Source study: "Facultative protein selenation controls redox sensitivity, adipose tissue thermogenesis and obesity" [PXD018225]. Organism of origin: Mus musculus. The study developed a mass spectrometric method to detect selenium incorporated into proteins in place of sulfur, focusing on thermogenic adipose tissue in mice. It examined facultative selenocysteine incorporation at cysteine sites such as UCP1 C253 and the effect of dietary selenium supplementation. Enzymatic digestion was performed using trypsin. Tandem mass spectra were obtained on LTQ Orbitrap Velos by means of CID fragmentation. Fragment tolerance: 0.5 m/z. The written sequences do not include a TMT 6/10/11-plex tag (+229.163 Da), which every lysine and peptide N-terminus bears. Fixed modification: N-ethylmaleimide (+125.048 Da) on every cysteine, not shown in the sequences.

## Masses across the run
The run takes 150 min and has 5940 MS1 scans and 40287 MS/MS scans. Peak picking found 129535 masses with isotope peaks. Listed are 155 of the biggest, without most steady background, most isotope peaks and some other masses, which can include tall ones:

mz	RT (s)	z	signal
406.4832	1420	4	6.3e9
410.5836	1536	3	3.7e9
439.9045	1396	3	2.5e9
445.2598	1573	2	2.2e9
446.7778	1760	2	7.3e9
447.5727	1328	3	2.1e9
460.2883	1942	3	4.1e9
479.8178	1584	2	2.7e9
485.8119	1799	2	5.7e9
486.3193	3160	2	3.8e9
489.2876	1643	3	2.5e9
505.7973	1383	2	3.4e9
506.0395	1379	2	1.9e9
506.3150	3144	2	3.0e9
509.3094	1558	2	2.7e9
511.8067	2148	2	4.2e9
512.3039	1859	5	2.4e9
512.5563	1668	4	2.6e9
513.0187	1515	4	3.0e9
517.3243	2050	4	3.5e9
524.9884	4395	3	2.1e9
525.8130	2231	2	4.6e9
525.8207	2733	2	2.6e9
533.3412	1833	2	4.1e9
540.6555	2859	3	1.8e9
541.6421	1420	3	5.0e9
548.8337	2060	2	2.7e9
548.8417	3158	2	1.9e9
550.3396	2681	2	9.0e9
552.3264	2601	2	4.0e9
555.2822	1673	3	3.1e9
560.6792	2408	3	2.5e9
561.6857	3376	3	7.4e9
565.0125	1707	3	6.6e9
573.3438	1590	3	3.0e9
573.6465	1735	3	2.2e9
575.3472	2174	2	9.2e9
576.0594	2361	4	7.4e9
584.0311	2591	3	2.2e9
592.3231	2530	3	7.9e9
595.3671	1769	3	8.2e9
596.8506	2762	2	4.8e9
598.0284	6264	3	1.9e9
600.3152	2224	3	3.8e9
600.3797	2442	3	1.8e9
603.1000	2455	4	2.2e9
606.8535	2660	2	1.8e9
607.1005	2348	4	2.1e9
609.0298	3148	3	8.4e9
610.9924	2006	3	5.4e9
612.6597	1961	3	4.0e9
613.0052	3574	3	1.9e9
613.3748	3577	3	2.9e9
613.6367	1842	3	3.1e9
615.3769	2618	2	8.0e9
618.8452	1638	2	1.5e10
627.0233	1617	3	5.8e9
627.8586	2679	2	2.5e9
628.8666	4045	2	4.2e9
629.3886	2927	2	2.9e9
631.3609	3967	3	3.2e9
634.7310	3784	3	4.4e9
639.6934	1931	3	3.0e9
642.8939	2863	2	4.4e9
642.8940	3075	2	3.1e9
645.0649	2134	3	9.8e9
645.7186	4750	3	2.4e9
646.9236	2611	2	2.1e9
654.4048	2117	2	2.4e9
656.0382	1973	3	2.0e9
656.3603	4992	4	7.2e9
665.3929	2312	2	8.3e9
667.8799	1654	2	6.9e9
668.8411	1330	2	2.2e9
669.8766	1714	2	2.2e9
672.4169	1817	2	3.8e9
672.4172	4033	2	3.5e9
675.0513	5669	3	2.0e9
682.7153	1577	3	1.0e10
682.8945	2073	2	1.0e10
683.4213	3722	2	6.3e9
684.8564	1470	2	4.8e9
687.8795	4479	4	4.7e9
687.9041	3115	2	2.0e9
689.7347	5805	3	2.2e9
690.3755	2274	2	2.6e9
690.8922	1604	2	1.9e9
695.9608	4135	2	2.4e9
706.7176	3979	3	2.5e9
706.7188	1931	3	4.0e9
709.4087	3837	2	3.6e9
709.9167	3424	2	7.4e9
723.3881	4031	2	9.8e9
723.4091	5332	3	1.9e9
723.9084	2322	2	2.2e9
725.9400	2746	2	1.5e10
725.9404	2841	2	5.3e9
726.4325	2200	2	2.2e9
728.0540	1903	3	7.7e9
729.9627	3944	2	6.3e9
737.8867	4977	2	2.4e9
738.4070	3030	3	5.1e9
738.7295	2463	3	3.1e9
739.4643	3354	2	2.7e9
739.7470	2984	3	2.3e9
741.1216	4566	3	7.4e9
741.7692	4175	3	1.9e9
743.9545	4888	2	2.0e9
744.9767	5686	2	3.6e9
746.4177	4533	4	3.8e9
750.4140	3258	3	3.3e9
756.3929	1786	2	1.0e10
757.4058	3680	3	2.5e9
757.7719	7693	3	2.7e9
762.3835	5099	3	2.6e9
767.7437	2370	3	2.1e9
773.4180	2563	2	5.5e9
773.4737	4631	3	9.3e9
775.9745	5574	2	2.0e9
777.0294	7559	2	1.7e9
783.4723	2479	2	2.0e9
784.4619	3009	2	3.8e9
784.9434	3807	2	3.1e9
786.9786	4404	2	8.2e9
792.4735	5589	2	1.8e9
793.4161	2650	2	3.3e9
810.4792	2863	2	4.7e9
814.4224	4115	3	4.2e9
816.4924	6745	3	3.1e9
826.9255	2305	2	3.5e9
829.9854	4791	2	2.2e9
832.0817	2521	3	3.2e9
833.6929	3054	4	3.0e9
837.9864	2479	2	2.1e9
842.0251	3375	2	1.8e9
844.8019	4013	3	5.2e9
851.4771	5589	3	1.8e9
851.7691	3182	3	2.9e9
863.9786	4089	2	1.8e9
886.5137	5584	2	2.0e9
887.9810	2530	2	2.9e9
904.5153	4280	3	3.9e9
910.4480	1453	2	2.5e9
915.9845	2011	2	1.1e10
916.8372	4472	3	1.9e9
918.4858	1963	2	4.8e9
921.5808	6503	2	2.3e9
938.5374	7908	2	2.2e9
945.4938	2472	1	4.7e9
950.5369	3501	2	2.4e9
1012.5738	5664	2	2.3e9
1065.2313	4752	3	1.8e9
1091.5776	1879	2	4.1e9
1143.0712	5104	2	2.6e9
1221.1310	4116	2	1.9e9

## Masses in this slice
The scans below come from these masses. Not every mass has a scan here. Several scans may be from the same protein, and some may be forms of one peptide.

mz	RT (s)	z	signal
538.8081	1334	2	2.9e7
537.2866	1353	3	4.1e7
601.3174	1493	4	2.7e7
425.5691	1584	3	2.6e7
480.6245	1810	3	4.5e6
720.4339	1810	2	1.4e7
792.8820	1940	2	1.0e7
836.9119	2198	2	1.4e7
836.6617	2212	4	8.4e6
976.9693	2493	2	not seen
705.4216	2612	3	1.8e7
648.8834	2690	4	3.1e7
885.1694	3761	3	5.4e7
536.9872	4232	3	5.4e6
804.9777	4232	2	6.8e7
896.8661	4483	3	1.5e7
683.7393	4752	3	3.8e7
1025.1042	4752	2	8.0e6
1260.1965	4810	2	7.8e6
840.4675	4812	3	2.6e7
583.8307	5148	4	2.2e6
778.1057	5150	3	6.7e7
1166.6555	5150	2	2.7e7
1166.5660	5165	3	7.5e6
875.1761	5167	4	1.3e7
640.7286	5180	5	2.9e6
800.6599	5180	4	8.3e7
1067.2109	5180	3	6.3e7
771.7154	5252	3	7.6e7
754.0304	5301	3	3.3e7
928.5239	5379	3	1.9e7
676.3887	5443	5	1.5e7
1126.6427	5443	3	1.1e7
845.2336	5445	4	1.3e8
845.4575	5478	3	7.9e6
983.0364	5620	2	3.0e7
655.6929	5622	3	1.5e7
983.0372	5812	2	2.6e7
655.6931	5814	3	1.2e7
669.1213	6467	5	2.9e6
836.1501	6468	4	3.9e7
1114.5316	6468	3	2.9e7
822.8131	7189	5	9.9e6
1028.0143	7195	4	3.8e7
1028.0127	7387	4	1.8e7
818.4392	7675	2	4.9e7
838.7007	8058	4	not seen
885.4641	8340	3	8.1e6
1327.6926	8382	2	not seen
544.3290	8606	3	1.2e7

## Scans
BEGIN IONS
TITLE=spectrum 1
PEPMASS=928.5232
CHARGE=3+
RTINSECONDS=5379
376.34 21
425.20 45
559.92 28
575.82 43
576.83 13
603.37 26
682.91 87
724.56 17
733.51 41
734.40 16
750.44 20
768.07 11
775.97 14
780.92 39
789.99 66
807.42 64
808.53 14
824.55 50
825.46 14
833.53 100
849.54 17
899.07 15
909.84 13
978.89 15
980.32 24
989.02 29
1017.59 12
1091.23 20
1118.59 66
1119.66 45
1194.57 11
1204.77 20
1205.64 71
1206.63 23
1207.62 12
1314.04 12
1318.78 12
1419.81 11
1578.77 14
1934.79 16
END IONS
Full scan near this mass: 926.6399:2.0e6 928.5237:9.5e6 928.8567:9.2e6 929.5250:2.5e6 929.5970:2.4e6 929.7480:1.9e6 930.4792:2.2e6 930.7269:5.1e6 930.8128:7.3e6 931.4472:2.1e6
Peak assignments:
| m/z | ion |
|---|---|
| 376.34 | y1 |
| 603.37 | y3 |
| 750.44 | y4 |
| 807.42 | y5 |
| 1118.59 | y8 |
| 559.92 | y8^2 |
| 1205.64 | y9 |
| 1318.78 | y10 |
| 1419.81 | y11 |
| 768.07 | y12^2 |
| 849.54 | b3 |
| 425.20 | b3^2 |
| 575.82 | b6^2 |
| 682.91 | b8^2 |
| 733.51 | b9^2 |
| 1578.77 | b10 |
| 789.99 | b10^2 |
| 833.53 | b11^2 |
| 989.02 | b14^2 |
| 1091.23 | b16^2 |
| 1204.77 | b18^2 |
| 724.56 | b9-18^2 |
| 780.92 | b10-18^2 |
| 824.55 | b11-18^2 |
| 1017.59 | b15^2 or b5-18 |
| 808.53 | y5 iso1 |
| 1119.66 | y8 iso1 |
| 1206.63 | y9 iso1 |
Proposed peptides:
1. KFN[Deamidated]GEDVDTISPTLGFNIK, probability 0.98

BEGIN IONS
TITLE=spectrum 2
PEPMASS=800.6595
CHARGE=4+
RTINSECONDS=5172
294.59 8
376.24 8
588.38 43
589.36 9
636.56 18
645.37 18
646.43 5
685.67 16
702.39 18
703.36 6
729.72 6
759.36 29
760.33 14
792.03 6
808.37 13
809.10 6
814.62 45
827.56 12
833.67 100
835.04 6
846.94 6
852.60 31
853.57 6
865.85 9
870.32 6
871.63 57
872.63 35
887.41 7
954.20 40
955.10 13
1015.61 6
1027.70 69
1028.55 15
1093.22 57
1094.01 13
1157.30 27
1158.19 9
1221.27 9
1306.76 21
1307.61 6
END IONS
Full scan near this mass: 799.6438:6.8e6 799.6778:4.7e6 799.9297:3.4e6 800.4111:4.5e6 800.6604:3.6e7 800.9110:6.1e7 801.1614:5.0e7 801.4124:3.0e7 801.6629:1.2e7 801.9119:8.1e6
Peak assignments:
| m/z | ion |
|---|---|
| 376.24 | y1 |
| 588.38 | y3 |
| 294.59 | y3^2 |
| 645.37 | y4 |
| 702.39 | y5 |
| 759.36 | y6 |
| 887.41 | y7 |
| 1015.61 | y8 |
| 808.37 | b9^2 |
| 954.20 | b11^2 |
| 1027.70 | b12^2 |
| 1093.22 | b13^2 |
| 1157.30 | b14^2 |
| 1221.27 | b15^2 |
| 1306.76 | b18^2 |
| 870.32 | y7-17 |
| 589.36 | y3 iso1 |
| 646.43 | y4 iso1 |
| 703.36 | y5 iso1 |
| 760.33 | y6 iso1 |
Proposed peptides:
1. TKIDCDNLEQYFMQQGGGPDK, probability 0.99

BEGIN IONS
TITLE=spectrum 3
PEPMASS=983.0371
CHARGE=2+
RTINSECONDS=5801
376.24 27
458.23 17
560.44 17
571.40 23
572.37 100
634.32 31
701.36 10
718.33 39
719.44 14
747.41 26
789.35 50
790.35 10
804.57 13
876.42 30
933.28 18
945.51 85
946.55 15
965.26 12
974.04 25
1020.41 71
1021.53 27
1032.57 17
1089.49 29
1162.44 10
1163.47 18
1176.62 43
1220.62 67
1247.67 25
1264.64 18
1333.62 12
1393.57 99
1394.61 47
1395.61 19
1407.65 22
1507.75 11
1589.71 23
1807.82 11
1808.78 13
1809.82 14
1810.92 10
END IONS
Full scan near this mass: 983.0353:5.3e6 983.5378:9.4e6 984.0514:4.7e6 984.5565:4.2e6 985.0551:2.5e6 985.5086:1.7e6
Peak assignments:
| m/z | ion |
|---|---|
| 376.24 | y1 |
| 572.37 | y3 |
| 701.36 | y4 |
| 945.51 | y6 |
| 1032.57 | y7 |
| 1089.49 | y8 |
| 1176.62 | y9 |
| 1247.67 | y10 |
| 1507.75 | y12 |
| 458.23 | b1 |
| 571.40 | b2 |
| 718.33 | b3 |
| 789.35 | b4 |
| 876.42 | b5 |
| 1020.41 | b7 |
| 1264.64 | b9 |
| 1393.57 | b10 |
| 1589.71 | b12 |
| 974.04 | prec-18^2 |
| 719.44 | b3 iso1 |
| 790.35 | b4 iso1 |
| 946.55 | y6 iso1 |
| 1021.53 | b7 iso1 |
Proposed peptides:
1. CLFASGSPFEPVK, probability 0.99

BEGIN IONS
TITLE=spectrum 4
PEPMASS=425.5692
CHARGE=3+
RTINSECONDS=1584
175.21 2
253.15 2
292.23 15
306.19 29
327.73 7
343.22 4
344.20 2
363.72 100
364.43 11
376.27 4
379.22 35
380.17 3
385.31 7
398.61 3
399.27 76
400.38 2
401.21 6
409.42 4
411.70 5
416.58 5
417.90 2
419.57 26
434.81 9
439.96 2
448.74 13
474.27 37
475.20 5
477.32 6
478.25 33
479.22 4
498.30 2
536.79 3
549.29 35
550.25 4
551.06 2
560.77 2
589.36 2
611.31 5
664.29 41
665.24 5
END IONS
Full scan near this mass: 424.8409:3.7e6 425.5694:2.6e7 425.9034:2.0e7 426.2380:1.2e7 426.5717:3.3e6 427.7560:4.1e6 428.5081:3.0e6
Peak assignments:
| m/z | ion |
|---|---|
| 379.22 | y3 |
| 478.25 | y4 |
| 549.29 | y5 |
| 664.29 | y6 |
| 401.21 | y7^2 |
| 343.22 | b1 |
| 474.27 | b2 |
| 611.31 | b3 |
| 306.19 | b3^2 |
| 363.72 | b4^2 |
| 399.27 | b5^2 |
| 448.74 | b6^2 |
| 477.32 | b7^2 |
| 419.57 | prec-18^3 |
| 380.17 | y3 iso1 |
| 475.20 | b2 iso1 |
| 479.22 | y4 iso1 |
| 550.25 | y5 iso1 |
| 665.24 | y6 iso1 |
Proposed peptides:
1. LMHDAVGFR, probability 0.99

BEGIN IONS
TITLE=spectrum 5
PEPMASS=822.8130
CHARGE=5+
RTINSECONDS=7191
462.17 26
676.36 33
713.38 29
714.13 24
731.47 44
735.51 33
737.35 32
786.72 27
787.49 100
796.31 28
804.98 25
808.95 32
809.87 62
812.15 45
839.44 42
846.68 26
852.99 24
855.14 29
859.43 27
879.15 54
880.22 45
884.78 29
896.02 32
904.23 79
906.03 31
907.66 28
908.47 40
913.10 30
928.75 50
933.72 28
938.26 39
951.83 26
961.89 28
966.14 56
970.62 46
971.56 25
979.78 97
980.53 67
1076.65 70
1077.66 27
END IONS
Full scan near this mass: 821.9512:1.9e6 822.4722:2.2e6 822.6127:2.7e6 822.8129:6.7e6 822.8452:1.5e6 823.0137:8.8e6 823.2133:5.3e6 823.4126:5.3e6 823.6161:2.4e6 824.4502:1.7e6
Peak assignments:
| m/z | ion |
|---|---|
| 462.17 | y4 |
| 676.36 | y6 |
| 839.44 | y7 |
| 1076.65 | y19^2 |
| 713.38 | b11^2 |
| 879.15 | b14^2 |
| 979.78 | b16^2 |
Proposed peptides:
1. AMASINERPIIFALSNPTAQAECTAEDAYTLTEGR selected as M+1, probability 0.55

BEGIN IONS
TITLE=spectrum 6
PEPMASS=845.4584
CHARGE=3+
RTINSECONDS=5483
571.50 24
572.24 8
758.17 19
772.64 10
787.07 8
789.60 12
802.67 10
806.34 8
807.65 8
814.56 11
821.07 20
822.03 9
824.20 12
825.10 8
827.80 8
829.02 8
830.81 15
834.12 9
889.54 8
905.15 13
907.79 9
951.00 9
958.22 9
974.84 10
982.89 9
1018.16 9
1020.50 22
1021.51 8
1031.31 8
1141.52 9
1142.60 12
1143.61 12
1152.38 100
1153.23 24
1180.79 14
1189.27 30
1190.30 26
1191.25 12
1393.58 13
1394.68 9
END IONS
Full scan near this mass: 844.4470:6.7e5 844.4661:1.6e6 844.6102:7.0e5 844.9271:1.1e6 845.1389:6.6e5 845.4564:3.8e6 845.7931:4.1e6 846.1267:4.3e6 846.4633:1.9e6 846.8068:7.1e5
Against scan 3, this peptide measures about 569.29 Da heavier. The peaks in common include scan 3's b4, b7 and b10. Moved by the same mass: scan 3's y3 to 1141.52 (y8 here).
Peak assignments:
| m/z | ion |
|---|---|
| 1141.52 | y8 |
| 758.17 | y11^2 |
| 982.89 | y16^2 |
| 789.60 | b4 |
| 1020.50 | b7 |
| 1393.58 | b10 |
| 1152.38 | b16^2 |
| 1180.79 | b17^2 |
| 821.07 | y13-18^2 |
| 571.50 | b2 or y8^2 |
| 1021.51 | b7 iso1 |
| 1394.68 | b10 iso1 |
Proposed peptides:
1. CLFASGSPFEPVKLQDGR, probability 0.90

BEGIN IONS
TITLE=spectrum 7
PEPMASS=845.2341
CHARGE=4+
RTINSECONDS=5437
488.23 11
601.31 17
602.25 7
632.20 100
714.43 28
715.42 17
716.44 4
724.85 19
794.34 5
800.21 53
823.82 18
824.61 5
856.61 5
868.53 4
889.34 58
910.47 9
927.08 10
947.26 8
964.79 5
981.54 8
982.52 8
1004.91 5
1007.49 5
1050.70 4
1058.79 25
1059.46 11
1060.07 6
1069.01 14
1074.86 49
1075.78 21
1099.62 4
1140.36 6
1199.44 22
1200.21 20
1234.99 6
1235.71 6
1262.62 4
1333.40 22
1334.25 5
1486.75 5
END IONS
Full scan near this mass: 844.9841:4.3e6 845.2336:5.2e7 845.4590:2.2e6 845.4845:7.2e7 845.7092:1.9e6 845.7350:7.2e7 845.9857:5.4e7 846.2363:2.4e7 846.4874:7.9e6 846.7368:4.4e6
Peak assignments:
| m/z | ion |
|---|---|
| 1099.62 | y7 |
| 947.26 | y12^2 |
| 1004.91 | y13^2 |
| 1199.44 | y16^2 |
| 800.21 | y16^3 |
| 1234.99 | y17^2 |
| 823.82 | y17^3 |
| 856.61 | y18^3 |
| 1007.49 | y22^3 |
| 488.23 | b2 |
| 601.31 | b3 |
| 714.43 | b4 |
| 910.47 | b6 |
| 981.54 | b7 |
| 1058.79 | b15^2 |
| 1140.36 | b16^2 |
| 1069.01 | b22^3 |
| 1050.70 | a8 |
| 632.20 | y8^2 or y12^3 |
| 724.85 | y10^2 or y14^3 |
| 602.25 | b3 iso1 |
Proposed peptides:
1. EEIIPVAPEYDKSGEYPFPLIKR, probability 0.99

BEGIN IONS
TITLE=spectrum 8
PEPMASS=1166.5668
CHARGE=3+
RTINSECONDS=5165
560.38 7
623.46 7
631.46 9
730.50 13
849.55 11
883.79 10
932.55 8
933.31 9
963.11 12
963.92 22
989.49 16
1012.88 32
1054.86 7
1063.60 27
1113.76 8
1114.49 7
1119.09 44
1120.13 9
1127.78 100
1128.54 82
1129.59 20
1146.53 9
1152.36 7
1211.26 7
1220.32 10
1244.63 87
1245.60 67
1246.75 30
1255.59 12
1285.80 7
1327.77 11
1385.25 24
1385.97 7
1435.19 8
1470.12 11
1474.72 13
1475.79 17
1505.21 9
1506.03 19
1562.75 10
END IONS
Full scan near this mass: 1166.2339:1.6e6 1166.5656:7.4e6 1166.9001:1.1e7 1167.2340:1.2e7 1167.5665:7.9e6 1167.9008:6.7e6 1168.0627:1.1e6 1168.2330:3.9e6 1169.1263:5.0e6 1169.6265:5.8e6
Peak assignments:
| m/z | ion |
|---|---|
| 560.38 | y3 |
| 631.46 | y4 |
| 730.50 | y5 |
| 932.55 | y7 |
| 989.49 | y8 |
| 1244.63 | y11 |
| 1474.72 | y13 |
| 963.11 | b12^2 |
| 1012.88 | b13^2 |
| 1127.78 | b15^2 |
| 1470.12 | b23^2 |
| 1505.21 | b24^2 |
| 1245.60 | y11 iso1 |
Proposed peptides:
1. RMTEQPMMCAYCVTEPSAGSDVAAIK, probability 0.90

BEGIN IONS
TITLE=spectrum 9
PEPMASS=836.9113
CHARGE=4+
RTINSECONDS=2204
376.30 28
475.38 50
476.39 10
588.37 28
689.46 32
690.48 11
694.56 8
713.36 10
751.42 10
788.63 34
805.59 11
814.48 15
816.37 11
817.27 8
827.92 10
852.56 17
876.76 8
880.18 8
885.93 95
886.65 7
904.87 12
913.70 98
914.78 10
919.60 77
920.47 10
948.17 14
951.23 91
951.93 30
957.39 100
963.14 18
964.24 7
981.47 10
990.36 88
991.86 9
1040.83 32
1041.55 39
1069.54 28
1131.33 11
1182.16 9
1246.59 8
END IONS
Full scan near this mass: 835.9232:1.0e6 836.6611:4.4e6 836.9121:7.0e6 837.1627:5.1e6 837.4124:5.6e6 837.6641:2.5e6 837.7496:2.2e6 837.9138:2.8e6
Peak assignments:
| m/z | ion |
|---|---|
| 376.30 | y1 |
| 475.38 | y2 |
| 588.37 | y3 |
| 689.46 | y4 |
| 852.56 | y5 |
| 963.14 | b14^2 |
| 991.86 | b15^2 |
| 1040.83 | b16^2 |
| 694.56 | b16^3 |
| 1069.54 | b17^2 |
| 713.36 | b17^3 |
| 1182.16 | b19^2 |
| 788.63 | b19^3 |
| 1246.59 | b20^2 |
| 885.93 | b21^3 |
| 919.60 | b22^3 |
| 957.39 | b23^3 |
| 990.36 | b24^3 |
| 981.47 | y6 or y23^3 |
| 476.39 | y2 iso1 |
| 690.48 | y4 iso1 |
Proposed peptides:
1. DGQPCMDHDRQTGEGVGPQEYTLVK selected as M+1, probability 0.90

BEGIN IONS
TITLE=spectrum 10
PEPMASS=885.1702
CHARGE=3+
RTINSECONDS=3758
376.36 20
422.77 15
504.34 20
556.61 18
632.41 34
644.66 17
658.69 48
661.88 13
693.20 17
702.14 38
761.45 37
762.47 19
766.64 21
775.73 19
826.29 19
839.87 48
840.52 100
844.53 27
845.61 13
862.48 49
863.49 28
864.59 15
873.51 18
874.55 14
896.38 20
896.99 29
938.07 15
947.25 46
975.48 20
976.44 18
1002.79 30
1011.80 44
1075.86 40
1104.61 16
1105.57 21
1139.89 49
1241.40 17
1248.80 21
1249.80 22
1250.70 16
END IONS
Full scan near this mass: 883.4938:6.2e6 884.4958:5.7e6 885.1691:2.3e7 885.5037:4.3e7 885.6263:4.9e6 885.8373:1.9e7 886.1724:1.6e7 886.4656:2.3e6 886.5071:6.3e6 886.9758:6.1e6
Peak assignments:
| m/z | ion |
|---|---|
| 376.36 | y1 |
| 504.34 | y2 |
| 632.41 | y3 |
| 761.45 | y4 |
| 862.48 | y5 |
| 975.48 | y6 |
| 1104.61 | y7 |
| 844.53 | b3 |
| 422.77 | b3^2 |
| 556.61 | b6^2 |
| 658.69 | b8^2 |
| 702.14 | b9^2 |
| 775.73 | b10^2 |
| 839.87 | b11^2 |
| 947.25 | b13^2 |
| 1011.80 | b14^2 |
| 1075.86 | b15^2 |
| 1139.89 | b16^2 |
| 766.64 | b10-18^2 |
| 938.07 | b13-18^2 |
| 1002.79 | b14-18^2 |
| 896.38 | b12^2 or y14-18^2 |
| 762.47 | y4 iso1 |
| 845.61 | b3 iso1 |
| 863.49 | y5 iso1 |
Proposed peptides:
1. KQEPGLGFSFELTEQQK, probability 0.99

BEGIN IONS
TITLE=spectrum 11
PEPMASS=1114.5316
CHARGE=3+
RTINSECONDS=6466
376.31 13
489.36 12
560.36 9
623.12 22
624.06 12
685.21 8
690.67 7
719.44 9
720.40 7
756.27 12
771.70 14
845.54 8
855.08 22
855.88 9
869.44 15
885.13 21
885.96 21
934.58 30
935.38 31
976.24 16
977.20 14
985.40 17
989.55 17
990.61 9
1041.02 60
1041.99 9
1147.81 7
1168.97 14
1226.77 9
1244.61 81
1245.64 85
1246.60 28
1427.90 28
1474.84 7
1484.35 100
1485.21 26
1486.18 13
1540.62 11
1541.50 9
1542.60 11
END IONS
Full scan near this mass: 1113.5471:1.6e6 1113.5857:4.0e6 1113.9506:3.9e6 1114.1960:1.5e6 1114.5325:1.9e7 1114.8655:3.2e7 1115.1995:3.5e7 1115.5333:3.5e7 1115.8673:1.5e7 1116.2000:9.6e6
Compared with scan 8, the neutral mass is about 156.11 Da lighter. The peaks in common include scan 8's y3, y8, y11 and y13. Moved by the same mass, divided by the ion's charge: scan 8's b12^2 to 885.13 (b11^2 here), b13^2 to 934.58 (b12^2 here).
Peak assignments:
| m/z | ion |
|---|---|
| 376.31 | y1 |
| 489.36 | y2 |
| 560.36 | y3 |
| 845.54 | y6 |
| 989.55 | y8 |
| 1147.81 | y10 |
| 1244.61 | y11 |
| 623.12 | y11^2 |
| 1474.84 | y13 |
| 719.44 | b4 |
| 1540.62 | b10 |
| 885.13 | b11^2 |
| 934.58 | b12^2 |
| 985.40 | b13^2 |
| 1226.77 | y11-18 |
| 990.61 | y8 iso1 |
| 1541.50 | b10 iso1 |
Proposed peptides:
1. MTEQPMMCAYCVTEPSAGSDVAAIK, probability 0.90

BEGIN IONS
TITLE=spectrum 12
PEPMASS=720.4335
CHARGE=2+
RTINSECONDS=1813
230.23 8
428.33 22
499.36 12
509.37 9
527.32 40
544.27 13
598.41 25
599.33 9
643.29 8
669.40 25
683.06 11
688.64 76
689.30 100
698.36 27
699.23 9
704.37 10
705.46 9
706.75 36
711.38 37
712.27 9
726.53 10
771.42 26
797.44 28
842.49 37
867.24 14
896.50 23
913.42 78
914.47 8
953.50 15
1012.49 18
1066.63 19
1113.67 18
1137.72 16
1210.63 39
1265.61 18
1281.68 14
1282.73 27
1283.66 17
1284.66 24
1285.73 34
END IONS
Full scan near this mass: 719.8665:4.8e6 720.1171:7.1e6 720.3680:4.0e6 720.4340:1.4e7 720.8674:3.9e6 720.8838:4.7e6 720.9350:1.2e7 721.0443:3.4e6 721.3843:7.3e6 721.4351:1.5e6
Peak assignments:
| m/z | ion |
|---|---|
| 544.27 | y5 |
| 643.29 | y6 |
| 771.42 | y8 |
| 842.49 | y9 |
| 913.42 | y10 |
| 1012.49 | y11 |
| 1113.67 | y12 |
| 428.33 | b2 |
| 527.32 | b3 |
| 598.41 | b4 |
| 669.40 | b5 |
| 726.53 | b6 |
| 797.44 | b7 |
| 896.50 | b8 |
| 953.50 | b9 |
| 1066.63 | b10 |
| 1137.72 | b11 |
| 1265.61 | b12 |
| 509.37 | b3-18 |
| 499.36 | a3 |
| 711.38 | prec-18^2 |
| 599.33 | b4 iso1 |
| 914.47 | y10 iso1 |
Proposed peptides:
1. PTVAAGAVGLAQR, probability 0.99

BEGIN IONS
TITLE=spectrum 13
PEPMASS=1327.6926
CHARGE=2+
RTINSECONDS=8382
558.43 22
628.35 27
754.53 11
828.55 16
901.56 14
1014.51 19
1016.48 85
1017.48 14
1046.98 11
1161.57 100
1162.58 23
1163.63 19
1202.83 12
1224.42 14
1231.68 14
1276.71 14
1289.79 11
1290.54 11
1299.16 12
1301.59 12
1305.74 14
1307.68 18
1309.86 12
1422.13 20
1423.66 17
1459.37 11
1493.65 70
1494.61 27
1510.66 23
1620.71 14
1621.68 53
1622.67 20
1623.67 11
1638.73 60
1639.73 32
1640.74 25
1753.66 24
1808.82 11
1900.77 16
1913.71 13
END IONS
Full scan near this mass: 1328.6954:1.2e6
Peak assignments:
| m/z | ion |
|---|---|
| 628.35 | y5 |
| 828.55 | y7 |
| 1014.51 | y9 |
| 1161.57 | y10 |
| 1276.71 | y11 |
| 1423.66 | y12 |
| 1510.66 | y13 |
| 1638.73 | y14 |
| 1753.66 | y15 |
| 1900.77 | y16 |
| 558.43 | b3 |
| 754.53 | b5 |
| 901.56 | b6 |
| 1016.48 | b7 |
| 1231.68 | b9 |
| 1493.65 | b11 |
| 1620.71 | y14-18 |
| 1621.68 | y14-17 |
| 1808.82 | b14-18 |
| 1017.48 | b7 iso1 |
| 1162.58 | y10 iso1 |
| 1494.61 | b11 iso1 |
| 1622.67 | y14-17 iso1 |
| 1639.73 | y14 iso1 |
Proposed peptides:
1. TLNPVFDQSFDFSVSLPEVQR, probability 0.99

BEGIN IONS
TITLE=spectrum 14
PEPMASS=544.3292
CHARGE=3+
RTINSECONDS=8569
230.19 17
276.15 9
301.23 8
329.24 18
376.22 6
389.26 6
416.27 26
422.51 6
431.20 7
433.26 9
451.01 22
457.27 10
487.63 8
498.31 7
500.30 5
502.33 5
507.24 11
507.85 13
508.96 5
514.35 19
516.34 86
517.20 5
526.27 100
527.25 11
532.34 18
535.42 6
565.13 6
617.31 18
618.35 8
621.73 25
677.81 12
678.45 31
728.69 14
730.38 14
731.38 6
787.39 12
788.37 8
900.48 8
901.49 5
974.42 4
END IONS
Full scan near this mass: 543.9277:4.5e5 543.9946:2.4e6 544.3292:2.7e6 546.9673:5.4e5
Peak assignments: none made
Proposed peptides: none found

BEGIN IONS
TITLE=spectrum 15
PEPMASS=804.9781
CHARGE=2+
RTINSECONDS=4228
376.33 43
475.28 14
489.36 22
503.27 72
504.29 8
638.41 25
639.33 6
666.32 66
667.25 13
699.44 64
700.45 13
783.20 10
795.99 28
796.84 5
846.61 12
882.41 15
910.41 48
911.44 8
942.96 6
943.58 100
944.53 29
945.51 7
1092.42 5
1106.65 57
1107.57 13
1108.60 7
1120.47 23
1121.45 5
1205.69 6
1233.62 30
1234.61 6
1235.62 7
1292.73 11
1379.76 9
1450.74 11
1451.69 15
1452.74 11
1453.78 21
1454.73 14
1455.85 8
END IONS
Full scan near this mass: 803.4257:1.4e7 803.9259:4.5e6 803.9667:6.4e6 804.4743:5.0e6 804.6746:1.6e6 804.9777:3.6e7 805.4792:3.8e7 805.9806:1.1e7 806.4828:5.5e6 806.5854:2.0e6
Peak assignments:
| m/z | ion |
|---|---|
| 376.33 | y1 |
| 489.36 | y2 |
| 699.44 | y4 |
| 846.61 | y5 |
| 943.58 | y6 |
| 1106.65 | y7 |
| 1235.62 | y8 |
| 1292.73 | y9 |
| 503.27 | b3 |
| 666.32 | b4 |
| 910.41 | b6 |
| 1120.47 | b8 |
| 1233.62 | b9 |
| 475.28 | a3 |
| 882.41 | a6 |
| 1205.69 | a9 |
| 795.99 | prec-18^2 |
| 504.29 | b3 iso1 |
| 667.25 | b4 iso1 |
| 700.45 | y4 iso1 |
| 911.44 | b6 iso1 |
| 944.53 | y6 iso1 |
| 1107.57 | y7 iso1 |
| 1121.45 | b8 iso1 |
| 1234.61 | b9 iso1 |
Proposed peptides:
1. SGEYPFPLIK, probability 0.99

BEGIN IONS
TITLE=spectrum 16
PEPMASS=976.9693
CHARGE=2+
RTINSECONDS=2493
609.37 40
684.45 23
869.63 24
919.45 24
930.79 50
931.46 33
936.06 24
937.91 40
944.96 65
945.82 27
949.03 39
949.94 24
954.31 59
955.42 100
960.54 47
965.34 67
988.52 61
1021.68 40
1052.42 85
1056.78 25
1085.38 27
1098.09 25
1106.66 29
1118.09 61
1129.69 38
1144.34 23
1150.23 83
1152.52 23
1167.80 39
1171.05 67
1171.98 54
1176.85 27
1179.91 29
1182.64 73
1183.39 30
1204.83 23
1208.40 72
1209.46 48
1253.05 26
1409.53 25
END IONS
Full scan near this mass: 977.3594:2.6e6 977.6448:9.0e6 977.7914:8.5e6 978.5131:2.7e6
Peak assignments:
| m/z | ion |
|---|---|
| 965.34 | y7 |
| 1209.46 | y9 |
| 1409.53 | y11 |
| 988.52 | b8 |
Proposed peptides:
1. GSVAEAEDCYNTALR, probability 0.60

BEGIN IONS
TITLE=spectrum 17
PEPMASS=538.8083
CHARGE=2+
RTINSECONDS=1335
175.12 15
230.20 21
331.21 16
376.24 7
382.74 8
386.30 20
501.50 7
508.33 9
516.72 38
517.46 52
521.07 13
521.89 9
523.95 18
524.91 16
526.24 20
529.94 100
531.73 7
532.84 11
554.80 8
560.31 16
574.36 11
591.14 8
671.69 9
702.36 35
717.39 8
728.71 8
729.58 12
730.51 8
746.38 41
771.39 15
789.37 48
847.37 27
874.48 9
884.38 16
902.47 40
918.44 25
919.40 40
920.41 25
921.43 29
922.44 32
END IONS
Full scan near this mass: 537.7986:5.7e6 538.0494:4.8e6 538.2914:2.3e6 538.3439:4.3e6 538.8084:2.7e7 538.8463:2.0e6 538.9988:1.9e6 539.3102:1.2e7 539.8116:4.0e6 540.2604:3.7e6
Peak assignments:
| m/z | ion |
|---|---|
| 175.12 | y1 |
| 560.31 | y5 |
| 746.38 | y6 |
| 331.21 | b1 |
| 517.46 | b2 |
| 574.36 | b3 |
| 702.36 | b4 |
| 789.37 | b5 |
| 902.47 | b6 |
| 771.39 | b5-18 |
| 884.38 | b6-18 |
| 874.48 | a6 |
| 529.94 | prec-18^2 |
Proposed peptides:
1. TWGQSLR, probability 0.99

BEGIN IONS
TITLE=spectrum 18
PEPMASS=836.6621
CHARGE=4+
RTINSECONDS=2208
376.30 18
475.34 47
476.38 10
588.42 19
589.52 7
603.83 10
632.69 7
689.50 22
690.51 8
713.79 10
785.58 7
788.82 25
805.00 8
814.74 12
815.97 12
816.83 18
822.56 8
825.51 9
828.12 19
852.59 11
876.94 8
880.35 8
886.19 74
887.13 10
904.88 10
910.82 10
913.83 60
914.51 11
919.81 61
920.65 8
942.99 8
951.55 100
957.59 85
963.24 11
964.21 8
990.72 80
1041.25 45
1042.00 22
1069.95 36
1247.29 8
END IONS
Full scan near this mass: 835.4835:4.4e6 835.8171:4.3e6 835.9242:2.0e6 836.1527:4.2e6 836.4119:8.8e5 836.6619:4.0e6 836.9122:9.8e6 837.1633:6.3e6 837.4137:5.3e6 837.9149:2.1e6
Peak assignments:
| m/z | ion |
|---|---|
| 376.30 | y1 |
| 475.34 | y2 |
| 588.42 | y3 |
| 689.50 | y4 |
| 852.59 | y5 |
| 603.83 | y8^2 |
| 632.69 | y9^2 |
| 963.24 | b14^2 |
| 1041.25 | b16^2 |
| 1069.95 | b17^2 |
| 919.81 | b22^3 |
| 476.38 | y2 iso1 |
| 589.52 | y3 iso1 |
| 690.51 | y4 iso1 |
Proposed peptides:
1. DGQPCMDHDRQTGEGVGPQEYTLVK, probability 0.90

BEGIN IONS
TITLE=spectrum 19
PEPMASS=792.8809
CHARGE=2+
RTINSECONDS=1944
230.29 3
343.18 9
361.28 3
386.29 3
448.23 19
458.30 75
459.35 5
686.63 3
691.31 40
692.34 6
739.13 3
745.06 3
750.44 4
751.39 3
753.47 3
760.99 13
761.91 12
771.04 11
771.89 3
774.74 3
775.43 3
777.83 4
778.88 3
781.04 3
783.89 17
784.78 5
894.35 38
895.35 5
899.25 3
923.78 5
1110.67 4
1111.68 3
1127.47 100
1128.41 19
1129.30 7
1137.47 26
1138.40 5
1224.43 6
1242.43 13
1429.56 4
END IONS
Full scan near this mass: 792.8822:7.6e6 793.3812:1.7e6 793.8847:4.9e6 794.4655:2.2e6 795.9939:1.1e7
Peak assignments:
| m/z | ion |
|---|---|
| 361.28 | y2 |
| 448.23 | y3 |
| 691.31 | y6 |
| 1127.47 | y10 |
| 1242.43 | y11 |
| 343.18 | b1 |
| 458.30 | b2 |
| 894.35 | b6 |
| 1137.47 | b9 |
| 783.89 | prec-18^2 |
| 459.35 | b2 iso1 |
| 692.34 | y6 iso1 |
| 895.35 | b6 iso1 |
| 1128.41 | y10 iso1 |
| 1138.40 | b9 iso1 |
Proposed peptides:
1. LN[Deamidated]GYTDAGDSWR, probability 0.70

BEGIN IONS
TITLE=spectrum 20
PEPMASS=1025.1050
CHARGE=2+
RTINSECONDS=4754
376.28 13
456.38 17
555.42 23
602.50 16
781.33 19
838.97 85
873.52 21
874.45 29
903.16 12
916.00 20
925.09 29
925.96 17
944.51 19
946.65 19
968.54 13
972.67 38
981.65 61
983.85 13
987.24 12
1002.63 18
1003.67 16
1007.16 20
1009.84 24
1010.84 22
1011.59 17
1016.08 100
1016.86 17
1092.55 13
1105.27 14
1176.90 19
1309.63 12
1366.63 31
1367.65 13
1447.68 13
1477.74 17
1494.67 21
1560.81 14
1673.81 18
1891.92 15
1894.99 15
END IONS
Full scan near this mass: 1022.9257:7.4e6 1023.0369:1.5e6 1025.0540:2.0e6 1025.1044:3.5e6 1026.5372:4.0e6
Peak assignments:
| m/z | ion |
|---|---|
| 376.28 | y1 |
| 602.50 | y3 |
| 873.52 | y6 |
| 944.51 | y7 |
| 1309.63 | y9 |
| 1366.63 | y10 |
| 1494.67 | y11 |
| 456.38 | b2 |
| 555.42 | b3 |
| 968.54 | b6 |
| 1447.68 | b11 |
| 1560.81 | b12 |
| 1673.81 | b13 |
| 1477.74 | y11-17 |
| 1016.08 | prec-18^2 |
| 1367.65 | y10 iso1 |
Proposed peptides:
1. ILVQGCHAAAELIK, probability 0.99

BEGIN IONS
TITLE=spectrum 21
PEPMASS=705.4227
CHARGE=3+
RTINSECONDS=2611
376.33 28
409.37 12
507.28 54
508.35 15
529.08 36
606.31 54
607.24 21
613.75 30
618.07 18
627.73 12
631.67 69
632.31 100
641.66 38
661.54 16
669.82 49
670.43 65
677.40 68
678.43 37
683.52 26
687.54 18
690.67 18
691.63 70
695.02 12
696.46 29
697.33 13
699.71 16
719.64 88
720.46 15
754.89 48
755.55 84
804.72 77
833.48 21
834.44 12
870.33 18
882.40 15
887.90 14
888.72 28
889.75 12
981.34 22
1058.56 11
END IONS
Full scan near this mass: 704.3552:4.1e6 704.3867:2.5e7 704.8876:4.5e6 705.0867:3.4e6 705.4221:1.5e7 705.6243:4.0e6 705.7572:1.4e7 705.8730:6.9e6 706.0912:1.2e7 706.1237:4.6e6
Peak assignments:
| m/z | ion |
|---|---|
| 376.33 | y1 |
| 507.28 | y2 |
| 606.31 | y3 |
| 677.40 | y4 |
| 833.48 | y6 |
| 1058.56 | y9 |
| 641.66 | b10^2 |
| 669.82 | b11^2 |
| 719.64 | b12^2 |
| 754.89 | b13^2 |
| 804.72 | b14^2 |
| 870.33 | b15^2 |
| 632.31 | b10-18^2 |
| 699.71 | prec-18^3 |
| 508.35 | y2 iso1 |
| 607.24 | y3 iso1 |
| 678.43 | y4 iso1 |
| 834.44 | y6 iso1 |
Proposed peptides:
1. RVLVETEGPAGVAVMK, probability 0.99

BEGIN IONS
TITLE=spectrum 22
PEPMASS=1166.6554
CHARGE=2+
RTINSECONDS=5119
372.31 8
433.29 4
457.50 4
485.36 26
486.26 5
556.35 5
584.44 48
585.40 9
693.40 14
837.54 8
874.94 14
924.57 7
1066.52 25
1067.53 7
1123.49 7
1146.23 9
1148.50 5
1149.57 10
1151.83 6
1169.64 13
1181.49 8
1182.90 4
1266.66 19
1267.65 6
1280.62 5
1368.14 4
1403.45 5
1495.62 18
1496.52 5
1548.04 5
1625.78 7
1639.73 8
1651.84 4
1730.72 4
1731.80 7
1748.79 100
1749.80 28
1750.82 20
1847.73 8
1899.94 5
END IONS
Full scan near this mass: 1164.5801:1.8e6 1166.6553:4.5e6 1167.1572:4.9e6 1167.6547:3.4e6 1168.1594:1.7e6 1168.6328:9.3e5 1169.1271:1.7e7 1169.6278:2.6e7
Peak assignments:
| m/z | ion |
|---|---|
| 433.29 | y2 |
| 693.40 | y4 |
| 1066.52 | y8 |
| 1181.49 | y9 |
| 1280.62 | y10 |
| 1495.62 | y12 |
| 1651.84 | y14 |
| 1748.79 | y15 |
| 874.94 | y15^2 |
| 1847.73 | y16 |
| 372.31 | b2 |
| 485.36 | b3 |
| 584.44 | b4 |
| 837.54 | b7 |
| 924.57 | b8 |
| 1151.83 | b10 |
| 1266.66 | b11 |
| 1639.73 | b15 |
| 1899.94 | b17 |
| 1730.72 | y15-18 |
| 1731.80 | y15-17 |
| 457.50 | a3 |
| 556.35 | a4 |
| 486.26 | b3 iso1 |
| 585.40 | b4 iso1 |
| 1067.53 | y8 iso1 |
| 1267.65 | b11 iso1 |
| 1496.52 | y12 iso1 |
| 1749.80 | y15 iso1 |
Proposed peptides:
1. AALVPGVSQVDNGSDFLGK, probability 0.99

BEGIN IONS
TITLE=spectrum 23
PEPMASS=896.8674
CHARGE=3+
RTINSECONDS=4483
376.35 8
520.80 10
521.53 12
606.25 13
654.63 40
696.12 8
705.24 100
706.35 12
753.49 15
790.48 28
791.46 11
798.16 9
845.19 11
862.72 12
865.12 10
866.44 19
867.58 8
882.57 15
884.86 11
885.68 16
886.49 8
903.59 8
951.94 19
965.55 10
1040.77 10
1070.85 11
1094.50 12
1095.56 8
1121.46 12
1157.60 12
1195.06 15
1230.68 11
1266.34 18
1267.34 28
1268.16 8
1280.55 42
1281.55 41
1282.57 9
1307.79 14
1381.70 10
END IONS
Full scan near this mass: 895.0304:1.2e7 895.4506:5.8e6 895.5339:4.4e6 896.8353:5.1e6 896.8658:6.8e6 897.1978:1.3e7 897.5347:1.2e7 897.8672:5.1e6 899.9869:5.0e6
Peak assignments:
| m/z | ion |
|---|---|
| 376.35 | y1 |
| 790.48 | y3 |
| 903.59 | y4 |
| 1040.77 | y5 |
| 520.80 | y5^2 |
| 1307.79 | y8 |
| 654.63 | y8^2 |
| 705.24 | y9^2 |
| 798.16 | y11^2 |
| 862.72 | y12^2 |
| 1070.85 | y16^2 |
| 1121.46 | y17^2 |
| 1195.06 | y18^2 |
| 606.25 | b4 |
| 866.44 | b6 |
| 965.55 | b7 |
| 1094.50 | b8 |
| 1280.55 | b10 |
| 1381.70 | b11 |
| 1157.60 | b18^2 |
| 696.12 | y9-18^2 |
| 753.49 | b5 or y10-18^2 |
| 791.46 | y3 iso1 |
| 867.58 | b6 iso1 |
| 1095.56 | b8 iso1 |
| 1281.55 | b10 iso1 |
Proposed peptides:
1. AFTGFIVEADTPGIHIGKK, probability 0.99

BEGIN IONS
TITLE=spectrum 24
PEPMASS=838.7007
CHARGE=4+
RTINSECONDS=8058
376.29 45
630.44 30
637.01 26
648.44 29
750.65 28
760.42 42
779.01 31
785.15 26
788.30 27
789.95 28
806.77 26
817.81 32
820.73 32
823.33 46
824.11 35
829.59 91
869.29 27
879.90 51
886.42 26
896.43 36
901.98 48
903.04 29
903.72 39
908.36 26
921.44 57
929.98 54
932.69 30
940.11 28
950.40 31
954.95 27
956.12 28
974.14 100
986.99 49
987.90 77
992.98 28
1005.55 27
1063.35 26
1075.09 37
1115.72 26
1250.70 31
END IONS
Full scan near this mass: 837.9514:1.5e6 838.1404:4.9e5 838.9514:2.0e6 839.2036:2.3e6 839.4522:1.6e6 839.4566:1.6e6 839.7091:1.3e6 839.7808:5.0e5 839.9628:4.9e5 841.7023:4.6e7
Peak assignments:
| m/z | ion |
|---|---|
| 376.29 | y1 |
| 648.44 | y5 |
| 974.14 | y15^2 |
| 760.42 | b5 |
| 788.30 | b13^2 |
| 896.43 | b15^2 |
| 1075.09 | b16^2 |
| 1250.70 | b19^2 |
| 630.44 | y5-18 |
Proposed peptides:
1. VGWSTMQASLDLGTDKFGFGFGGTGK, probability 0.90

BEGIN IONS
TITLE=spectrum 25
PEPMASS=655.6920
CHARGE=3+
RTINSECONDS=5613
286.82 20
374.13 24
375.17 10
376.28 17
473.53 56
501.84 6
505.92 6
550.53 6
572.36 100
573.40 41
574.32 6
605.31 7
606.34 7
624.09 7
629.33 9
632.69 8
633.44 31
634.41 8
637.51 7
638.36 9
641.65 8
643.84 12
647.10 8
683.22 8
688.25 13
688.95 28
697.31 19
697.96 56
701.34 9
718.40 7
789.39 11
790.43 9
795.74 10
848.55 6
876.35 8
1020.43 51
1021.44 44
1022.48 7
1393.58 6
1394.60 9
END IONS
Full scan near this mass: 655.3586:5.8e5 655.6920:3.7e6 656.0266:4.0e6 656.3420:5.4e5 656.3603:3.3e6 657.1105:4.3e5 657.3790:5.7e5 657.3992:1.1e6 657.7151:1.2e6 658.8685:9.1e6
Same neutral mass as scan 3, in a different charge state, but 3 min earlier. Shared peaks include that scan's b3, b4, b5, b7, b10, y1, y3 and y4.
Peak assignments:
| m/z | ion |
|---|---|
| 376.28 | y1 |
| 572.36 | y3 |
| 286.82 | y3^2 |
| 701.34 | y4 |
| 848.55 | y5 |
| 473.53 | y6^2 |
| 1394.60 | y11 |
| 697.96 | y11^2 |
| 718.40 | b3 |
| 789.39 | b4 |
| 876.35 | b5 |
| 1020.43 | b7 |
| 632.69 | b9^2 |
| 1393.58 | b10 |
| 697.31 | b10^2 |
| 795.74 | b12^2 |
| 501.84 | b7-18^2 |
| 688.25 | b10-18^2 |
| 688.95 | y11-18^2 or b10-17^2 |
| 573.40 | y3 iso1 |
Proposed peptides:
1. CLFASGSPFEPVK, probability 0.99

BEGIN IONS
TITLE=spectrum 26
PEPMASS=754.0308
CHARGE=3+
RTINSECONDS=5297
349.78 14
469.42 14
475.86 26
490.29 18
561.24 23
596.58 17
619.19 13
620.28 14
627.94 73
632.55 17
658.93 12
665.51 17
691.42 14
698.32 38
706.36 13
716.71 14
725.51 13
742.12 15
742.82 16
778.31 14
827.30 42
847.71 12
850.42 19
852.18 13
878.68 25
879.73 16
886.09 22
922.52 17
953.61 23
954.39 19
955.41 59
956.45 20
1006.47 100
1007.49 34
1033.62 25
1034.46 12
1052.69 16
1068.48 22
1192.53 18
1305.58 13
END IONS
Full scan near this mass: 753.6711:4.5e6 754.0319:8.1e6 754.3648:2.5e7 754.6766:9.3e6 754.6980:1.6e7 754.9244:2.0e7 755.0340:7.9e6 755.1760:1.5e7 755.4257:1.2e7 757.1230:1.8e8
Peak assignments:
| m/z | ion |
|---|---|
| 490.29 | y3 |
| 561.24 | y4 |
| 698.32 | y5 |
| 349.78 | y5^2 |
| 827.30 | y6 |
| 955.41 | y7 |
| 1068.48 | y8 |
| 627.94 | y9^2 |
| 742.12 | y11^2 |
| 620.28 | b3 |
| 691.42 | b4 |
| 778.31 | b5 |
| 1006.47 | b7 |
| 1192.53 | b8 |
| 1305.58 | b9 |
| 850.42 | b12^2 |
| 886.09 | b13^2 |
| 956.45 | y7 iso1 |
| 1007.49 | b7 iso1 |
Proposed peptides:
1. NFEASLDWLQEHACSR, probability 0.99

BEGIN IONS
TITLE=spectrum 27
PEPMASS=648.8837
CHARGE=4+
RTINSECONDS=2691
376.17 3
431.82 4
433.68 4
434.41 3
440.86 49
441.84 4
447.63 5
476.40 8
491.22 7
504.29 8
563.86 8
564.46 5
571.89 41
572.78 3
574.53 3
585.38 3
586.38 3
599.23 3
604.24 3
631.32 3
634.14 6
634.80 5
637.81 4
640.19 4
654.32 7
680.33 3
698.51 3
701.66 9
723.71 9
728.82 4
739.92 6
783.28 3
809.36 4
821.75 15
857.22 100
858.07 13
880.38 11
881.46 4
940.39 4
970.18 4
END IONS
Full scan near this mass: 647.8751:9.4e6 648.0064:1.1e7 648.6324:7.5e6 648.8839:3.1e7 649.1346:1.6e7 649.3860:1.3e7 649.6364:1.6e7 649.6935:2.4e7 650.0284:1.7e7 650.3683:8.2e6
Peak assignments:
| m/z | ion |
|---|---|
| 376.17 | y1 |
| 491.22 | y2 |
| 654.32 | y3 |
| 783.28 | y4 |
| 880.38 | y5 |
| 440.86 | y5^2 |
| 723.71 | b8^2 |
| 821.75 | b10^2 |
| 857.22 | b11^2 |
| 571.89 | b11^3 |
| 970.18 | b13^2 |
| 701.66 | b14^3 |
| 881.46 | y5 iso1 |
Proposed peptides:
1. KFAREEIIPVAPEYDK, probability 0.99

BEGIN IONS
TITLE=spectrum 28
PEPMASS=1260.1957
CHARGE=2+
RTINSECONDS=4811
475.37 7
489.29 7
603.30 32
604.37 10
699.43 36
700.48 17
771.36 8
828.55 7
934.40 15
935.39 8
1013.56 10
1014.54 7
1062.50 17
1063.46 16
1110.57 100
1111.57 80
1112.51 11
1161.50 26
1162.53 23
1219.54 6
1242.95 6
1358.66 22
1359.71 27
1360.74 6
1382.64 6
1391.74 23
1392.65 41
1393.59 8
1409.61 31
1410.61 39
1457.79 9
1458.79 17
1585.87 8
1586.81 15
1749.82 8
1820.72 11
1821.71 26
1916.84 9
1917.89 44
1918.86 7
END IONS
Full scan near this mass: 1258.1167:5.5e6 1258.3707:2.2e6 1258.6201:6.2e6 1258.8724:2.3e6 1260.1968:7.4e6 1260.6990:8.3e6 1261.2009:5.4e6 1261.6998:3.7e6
Peak assignments:
| m/z | ion |
|---|---|
| 489.29 | y2 |
| 699.43 | y4 |
| 828.55 | y5 |
| 1013.56 | y7 |
| 1110.57 | y8 |
| 1358.66 | y10 |
| 1457.79 | y11 |
| 1585.87 | y12 |
| 1916.84 | y15 |
| 475.37 | b2 |
| 603.30 | b3 |
| 771.36 | b5 |
| 934.40 | b6 |
| 1062.50 | b7 |
| 1161.50 | b8 |
| 1409.61 | b10 |
| 1820.72 | b14 |
| 1917.89 | b15 |
| 1391.74 | b10-18 |
| 1392.65 | b10-17 |
| 604.37 | b3 iso1 |
| 700.48 | y4 iso1 |
| 935.39 | b6 iso1 |
| 1014.54 | y7 iso1 |
| 1111.57 | y8 iso1 |
| 1162.53 | b8 iso1 |
| 1393.59 | b10-17 iso1 |
| 1918.86 | b15 iso1 |
Proposed peptides:
1. NMQPAYQVTFPGQEPILK, probability 0.99

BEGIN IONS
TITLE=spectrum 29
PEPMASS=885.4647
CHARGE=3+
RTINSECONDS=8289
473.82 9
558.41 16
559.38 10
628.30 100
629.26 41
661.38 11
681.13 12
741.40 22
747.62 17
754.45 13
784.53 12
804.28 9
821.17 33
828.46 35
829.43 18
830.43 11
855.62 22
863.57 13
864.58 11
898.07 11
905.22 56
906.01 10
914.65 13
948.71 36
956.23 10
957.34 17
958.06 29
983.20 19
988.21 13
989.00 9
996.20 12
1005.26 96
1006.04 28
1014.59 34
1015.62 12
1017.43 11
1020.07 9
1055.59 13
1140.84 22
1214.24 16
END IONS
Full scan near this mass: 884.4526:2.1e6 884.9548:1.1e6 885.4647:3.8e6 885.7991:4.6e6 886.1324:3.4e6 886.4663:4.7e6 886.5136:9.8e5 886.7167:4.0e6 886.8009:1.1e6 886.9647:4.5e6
The same neutral mass as scan 13, in a different charge state, but 2 min earlier. Shared peaks include scan 13's b3, b5, y5, y7 and y9.
Peak assignments:
| m/z | ion |
|---|---|
| 628.30 | y5 |
| 741.40 | y6 |
| 828.46 | y7 |
| 1014.59 | y9 |
| 558.41 | b3 |
| 754.45 | b5 |
| 747.62 | b11^2 |
| 821.17 | b12^2 |
| 957.34 | b15^2 |
| 855.62 | b13-18^2 |
| 905.22 | b14-18^2 |
| 948.71 | b15-18^2 |
| 1005.26 | b16-18^2 |
| 629.26 | y5 iso1 |
| 829.43 | y7 iso1 |
| 1015.62 | y9 iso1 |
Proposed peptides:
1. TLNPVFDQSFDFSVSLPEVQR, probability 0.90

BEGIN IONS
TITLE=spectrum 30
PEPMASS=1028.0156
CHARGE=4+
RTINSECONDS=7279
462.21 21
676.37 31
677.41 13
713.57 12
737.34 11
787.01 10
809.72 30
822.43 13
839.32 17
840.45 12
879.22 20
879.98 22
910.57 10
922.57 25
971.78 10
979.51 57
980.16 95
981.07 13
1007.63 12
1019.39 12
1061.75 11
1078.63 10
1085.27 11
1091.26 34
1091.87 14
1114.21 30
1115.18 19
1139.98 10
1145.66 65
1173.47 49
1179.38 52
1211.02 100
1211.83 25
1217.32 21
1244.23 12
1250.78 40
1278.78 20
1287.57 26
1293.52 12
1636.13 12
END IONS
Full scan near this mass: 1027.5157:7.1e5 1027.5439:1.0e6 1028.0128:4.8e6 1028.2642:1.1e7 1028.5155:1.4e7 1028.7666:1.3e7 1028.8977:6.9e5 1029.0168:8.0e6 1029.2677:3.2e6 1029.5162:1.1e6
Peak assignments:
| m/z | ion |
|---|---|
| 462.21 | y4 |
| 676.37 | y6 |
| 839.32 | y7 |
| 910.57 | y8 |
| 713.57 | b11^2 |
| 787.01 | b12^2 |
| 879.22 | b14^2 |
| 922.57 | b15^2 |
| 979.51 | b16^2 |
| 1078.63 | b18^2 |
| 1114.21 | b19^2 |
| 1636.13 | b28^2 |
| 822.43 | b13^2 or y7-17 |
| 677.41 | y6 iso1 |
| 840.45 | y7 iso1 |
Proposed peptides:
1. AMASINERPIIFALSNPTAQAECTAEDAYTLTEGR, probability 0.90

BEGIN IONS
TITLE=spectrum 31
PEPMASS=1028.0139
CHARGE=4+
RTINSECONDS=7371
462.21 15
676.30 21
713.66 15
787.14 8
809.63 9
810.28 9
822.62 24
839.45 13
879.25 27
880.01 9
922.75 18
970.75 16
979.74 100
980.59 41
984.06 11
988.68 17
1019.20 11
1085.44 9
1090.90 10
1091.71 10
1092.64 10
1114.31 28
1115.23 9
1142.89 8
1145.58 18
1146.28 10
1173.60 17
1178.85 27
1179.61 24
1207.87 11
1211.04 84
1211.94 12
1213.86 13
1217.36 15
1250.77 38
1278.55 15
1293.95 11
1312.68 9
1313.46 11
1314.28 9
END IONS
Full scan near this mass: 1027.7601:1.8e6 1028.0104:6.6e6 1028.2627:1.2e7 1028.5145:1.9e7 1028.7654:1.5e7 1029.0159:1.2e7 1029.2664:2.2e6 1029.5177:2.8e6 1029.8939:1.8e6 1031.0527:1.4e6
Same precursor as scan 30, but 2 min later. Recurring here: scan 30's b12^2, b14^2, b15^2, b16^2, b19^2, y4, y6 and y7.
Peak assignments:
| m/z | ion |
|---|---|
| 462.21 | y4 |
| 676.30 | y6 |
| 839.45 | y7 |
| 1312.68 | b10 |
| 713.66 | b11^2 |
| 787.14 | b12^2 |
| 822.62 | b13^2 |
| 879.25 | b14^2 |
| 922.75 | b15^2 |
| 979.74 | b16^2 |
| 1114.31 | b19^2 |
| 1213.86 | b21^2 |
| 1278.55 | b22^2 |
| 1019.20 | b17-18^2 or y18-18^2 |
Proposed peptides:
1. AMASINERPIIFALSNPTAQAECTAEDAYTLTEGR, probability 0.90

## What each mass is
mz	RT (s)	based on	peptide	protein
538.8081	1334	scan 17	TWGQSLR	Mettl17
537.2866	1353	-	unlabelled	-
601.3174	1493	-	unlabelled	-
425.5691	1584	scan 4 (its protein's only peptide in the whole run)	LMHDAVGFR	Cln5 (rests on one peptide)
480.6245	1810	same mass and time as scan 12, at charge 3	PTVAAGAVGLAQR	Acadm
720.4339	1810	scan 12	PTVAAGAVGLAQR	Acadm
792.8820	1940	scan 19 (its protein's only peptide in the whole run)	LN[Deamidated]GYTDAGDSWR (uncertain)	Ace, if the peptide is right (rests on one peptide)
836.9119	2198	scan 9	DGQPCMDHDRQTGEGVGPQEYTLVK selected as M+1	Lars1
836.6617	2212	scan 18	DGQPCMDHDRQTGEGVGPQEYTLVK	Lars1
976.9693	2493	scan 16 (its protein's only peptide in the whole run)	GSVAEAEDCYNTALR (uncertain)	Ogt, if the peptide is right (rests on one peptide)
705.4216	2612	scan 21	RVLVETEGPAGVAVMK	Eci1
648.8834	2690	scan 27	KFAREEIIPVAPEYDK	Acadm
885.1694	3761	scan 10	KQEPGLGFSFELTEQQK	Acadm
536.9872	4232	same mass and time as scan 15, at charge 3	SGEYPFPLIK	Acadm
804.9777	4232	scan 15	SGEYPFPLIK	Acadm
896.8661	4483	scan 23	AFTGFIVEADTPGIHIGKK	Acadm
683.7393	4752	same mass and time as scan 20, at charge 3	ILVQGCHAAAELIK	Sntb2
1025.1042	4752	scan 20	ILVQGCHAAAELIK	Sntb2
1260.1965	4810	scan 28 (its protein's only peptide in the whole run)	NMQPAYQVTFPGQEPILK	Eif2d (rests on one peptide)
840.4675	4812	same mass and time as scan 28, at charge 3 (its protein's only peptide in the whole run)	NMQPAYQVTFPGQEPILK	Eif2d (rests on one peptide)
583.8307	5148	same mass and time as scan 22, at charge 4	AALVPGVSQVDNGSDFLGK	Mettl17
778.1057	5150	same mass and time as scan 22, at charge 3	AALVPGVSQVDNGSDFLGK	Mettl17
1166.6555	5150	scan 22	AALVPGVSQVDNGSDFLGK	Mettl17
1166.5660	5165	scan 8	RMTEQPMMCAYCVTEPSAGSDVAAIK	Acadm
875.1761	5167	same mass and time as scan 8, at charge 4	RMTEQPMMCAYCVTEPSAGSDVAAIK	Acadm
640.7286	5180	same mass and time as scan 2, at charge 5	TKIDCDNLEQYFMQQGGGPDK	Ddx1
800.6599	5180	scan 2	TKIDCDNLEQYFMQQGGGPDK	Ddx1
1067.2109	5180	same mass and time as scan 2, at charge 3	TKIDCDNLEQYFMQQGGGPDK	Ddx1
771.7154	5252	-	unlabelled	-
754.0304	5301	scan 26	NFEASLDWLQEHACSR	Lars1
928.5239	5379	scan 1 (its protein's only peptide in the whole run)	KFN[Deamidated]GEDVDTISPTLGFNIK	Arl2 (rests on one peptide)
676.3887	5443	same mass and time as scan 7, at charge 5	EEIIPVAPEYDKSGEYPFPLIKR	Acadm
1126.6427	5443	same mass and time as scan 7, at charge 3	EEIIPVAPEYDKSGEYPFPLIKR	Acadm
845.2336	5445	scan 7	EEIIPVAPEYDKSGEYPFPLIKR	Acadm
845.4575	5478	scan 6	CLFASGSPFEPVKLQDGR	Me2
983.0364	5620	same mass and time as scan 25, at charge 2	CLFASGSPFEPVK	Me2
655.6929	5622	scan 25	CLFASGSPFEPVK	Me2
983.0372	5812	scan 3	CLFASGSPFEPVK	Me2
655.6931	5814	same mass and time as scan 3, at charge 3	CLFASGSPFEPVK	Me2
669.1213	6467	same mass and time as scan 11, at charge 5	MTEQPMMCAYCVTEPSAGSDVAAIK	Acadm
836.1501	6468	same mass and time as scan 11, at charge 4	MTEQPMMCAYCVTEPSAGSDVAAIK	Acadm
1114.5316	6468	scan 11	MTEQPMMCAYCVTEPSAGSDVAAIK	Acadm
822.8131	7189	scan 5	AMASINERPIIFALSNPTAQAECTAEDAYTLTEGR selected as M+1 (uncertain)	Me2, if the peptide is right
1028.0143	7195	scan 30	AMASINERPIIFALSNPTAQAECTAEDAYTLTEGR	Me2
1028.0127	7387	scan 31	AMASINERPIIFALSNPTAQAECTAEDAYTLTEGR	Me2
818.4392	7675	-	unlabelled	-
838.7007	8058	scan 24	VGWSTMQASLDLGTDKFGFGFGGTGK	Ddx1
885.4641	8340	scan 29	TLNPVFDQSFDFSVSLPEVQR	Esyt2
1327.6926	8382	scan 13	TLNPVFDQSFDFSVSLPEVQR	Esyt2
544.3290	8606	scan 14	unlabelled	-

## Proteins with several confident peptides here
- Scans 2 and 24: 2 peptides of ATP-dependent RNA helicase DDX1 (Ddx1, Q91VR5). These scans cover residues 147-172 and 515-535 of its 740 residues.
- Scans 3, 6, 25, 30 and 31: 3 peptides of NAD-dependent malic enzyme, mitochondrial (Me2, Q99KE1). These scans cover residues 406-458 of its 589 residues. Scan 5 may belong here too.
- Scans 7, 8, 10, 11, 12, 15, 23 and 27: 8 peptides of Medium-chain specific acyl-CoA dehydrogenase, mitochondrial (Acadm, P45952). These scans cover residues 30-46, 54-80, 148-173, 218-236 and 282-294 of its 421 residues.
- Scans 9, 18 and 26: 2 peptides of Leucine--tRNA ligase, cytoplasmic (Lars1, Q8BMJ2). These scans cover residues 246-270 and 562-577 of its 1178 residues.
- Scans 17 and 22: 2 peptides of Ribosome assembly protein METTL17, mitochondrial (Mettl17, Q3U2U7). These scans cover residues 29-47 and 207-213 of its 461 residues.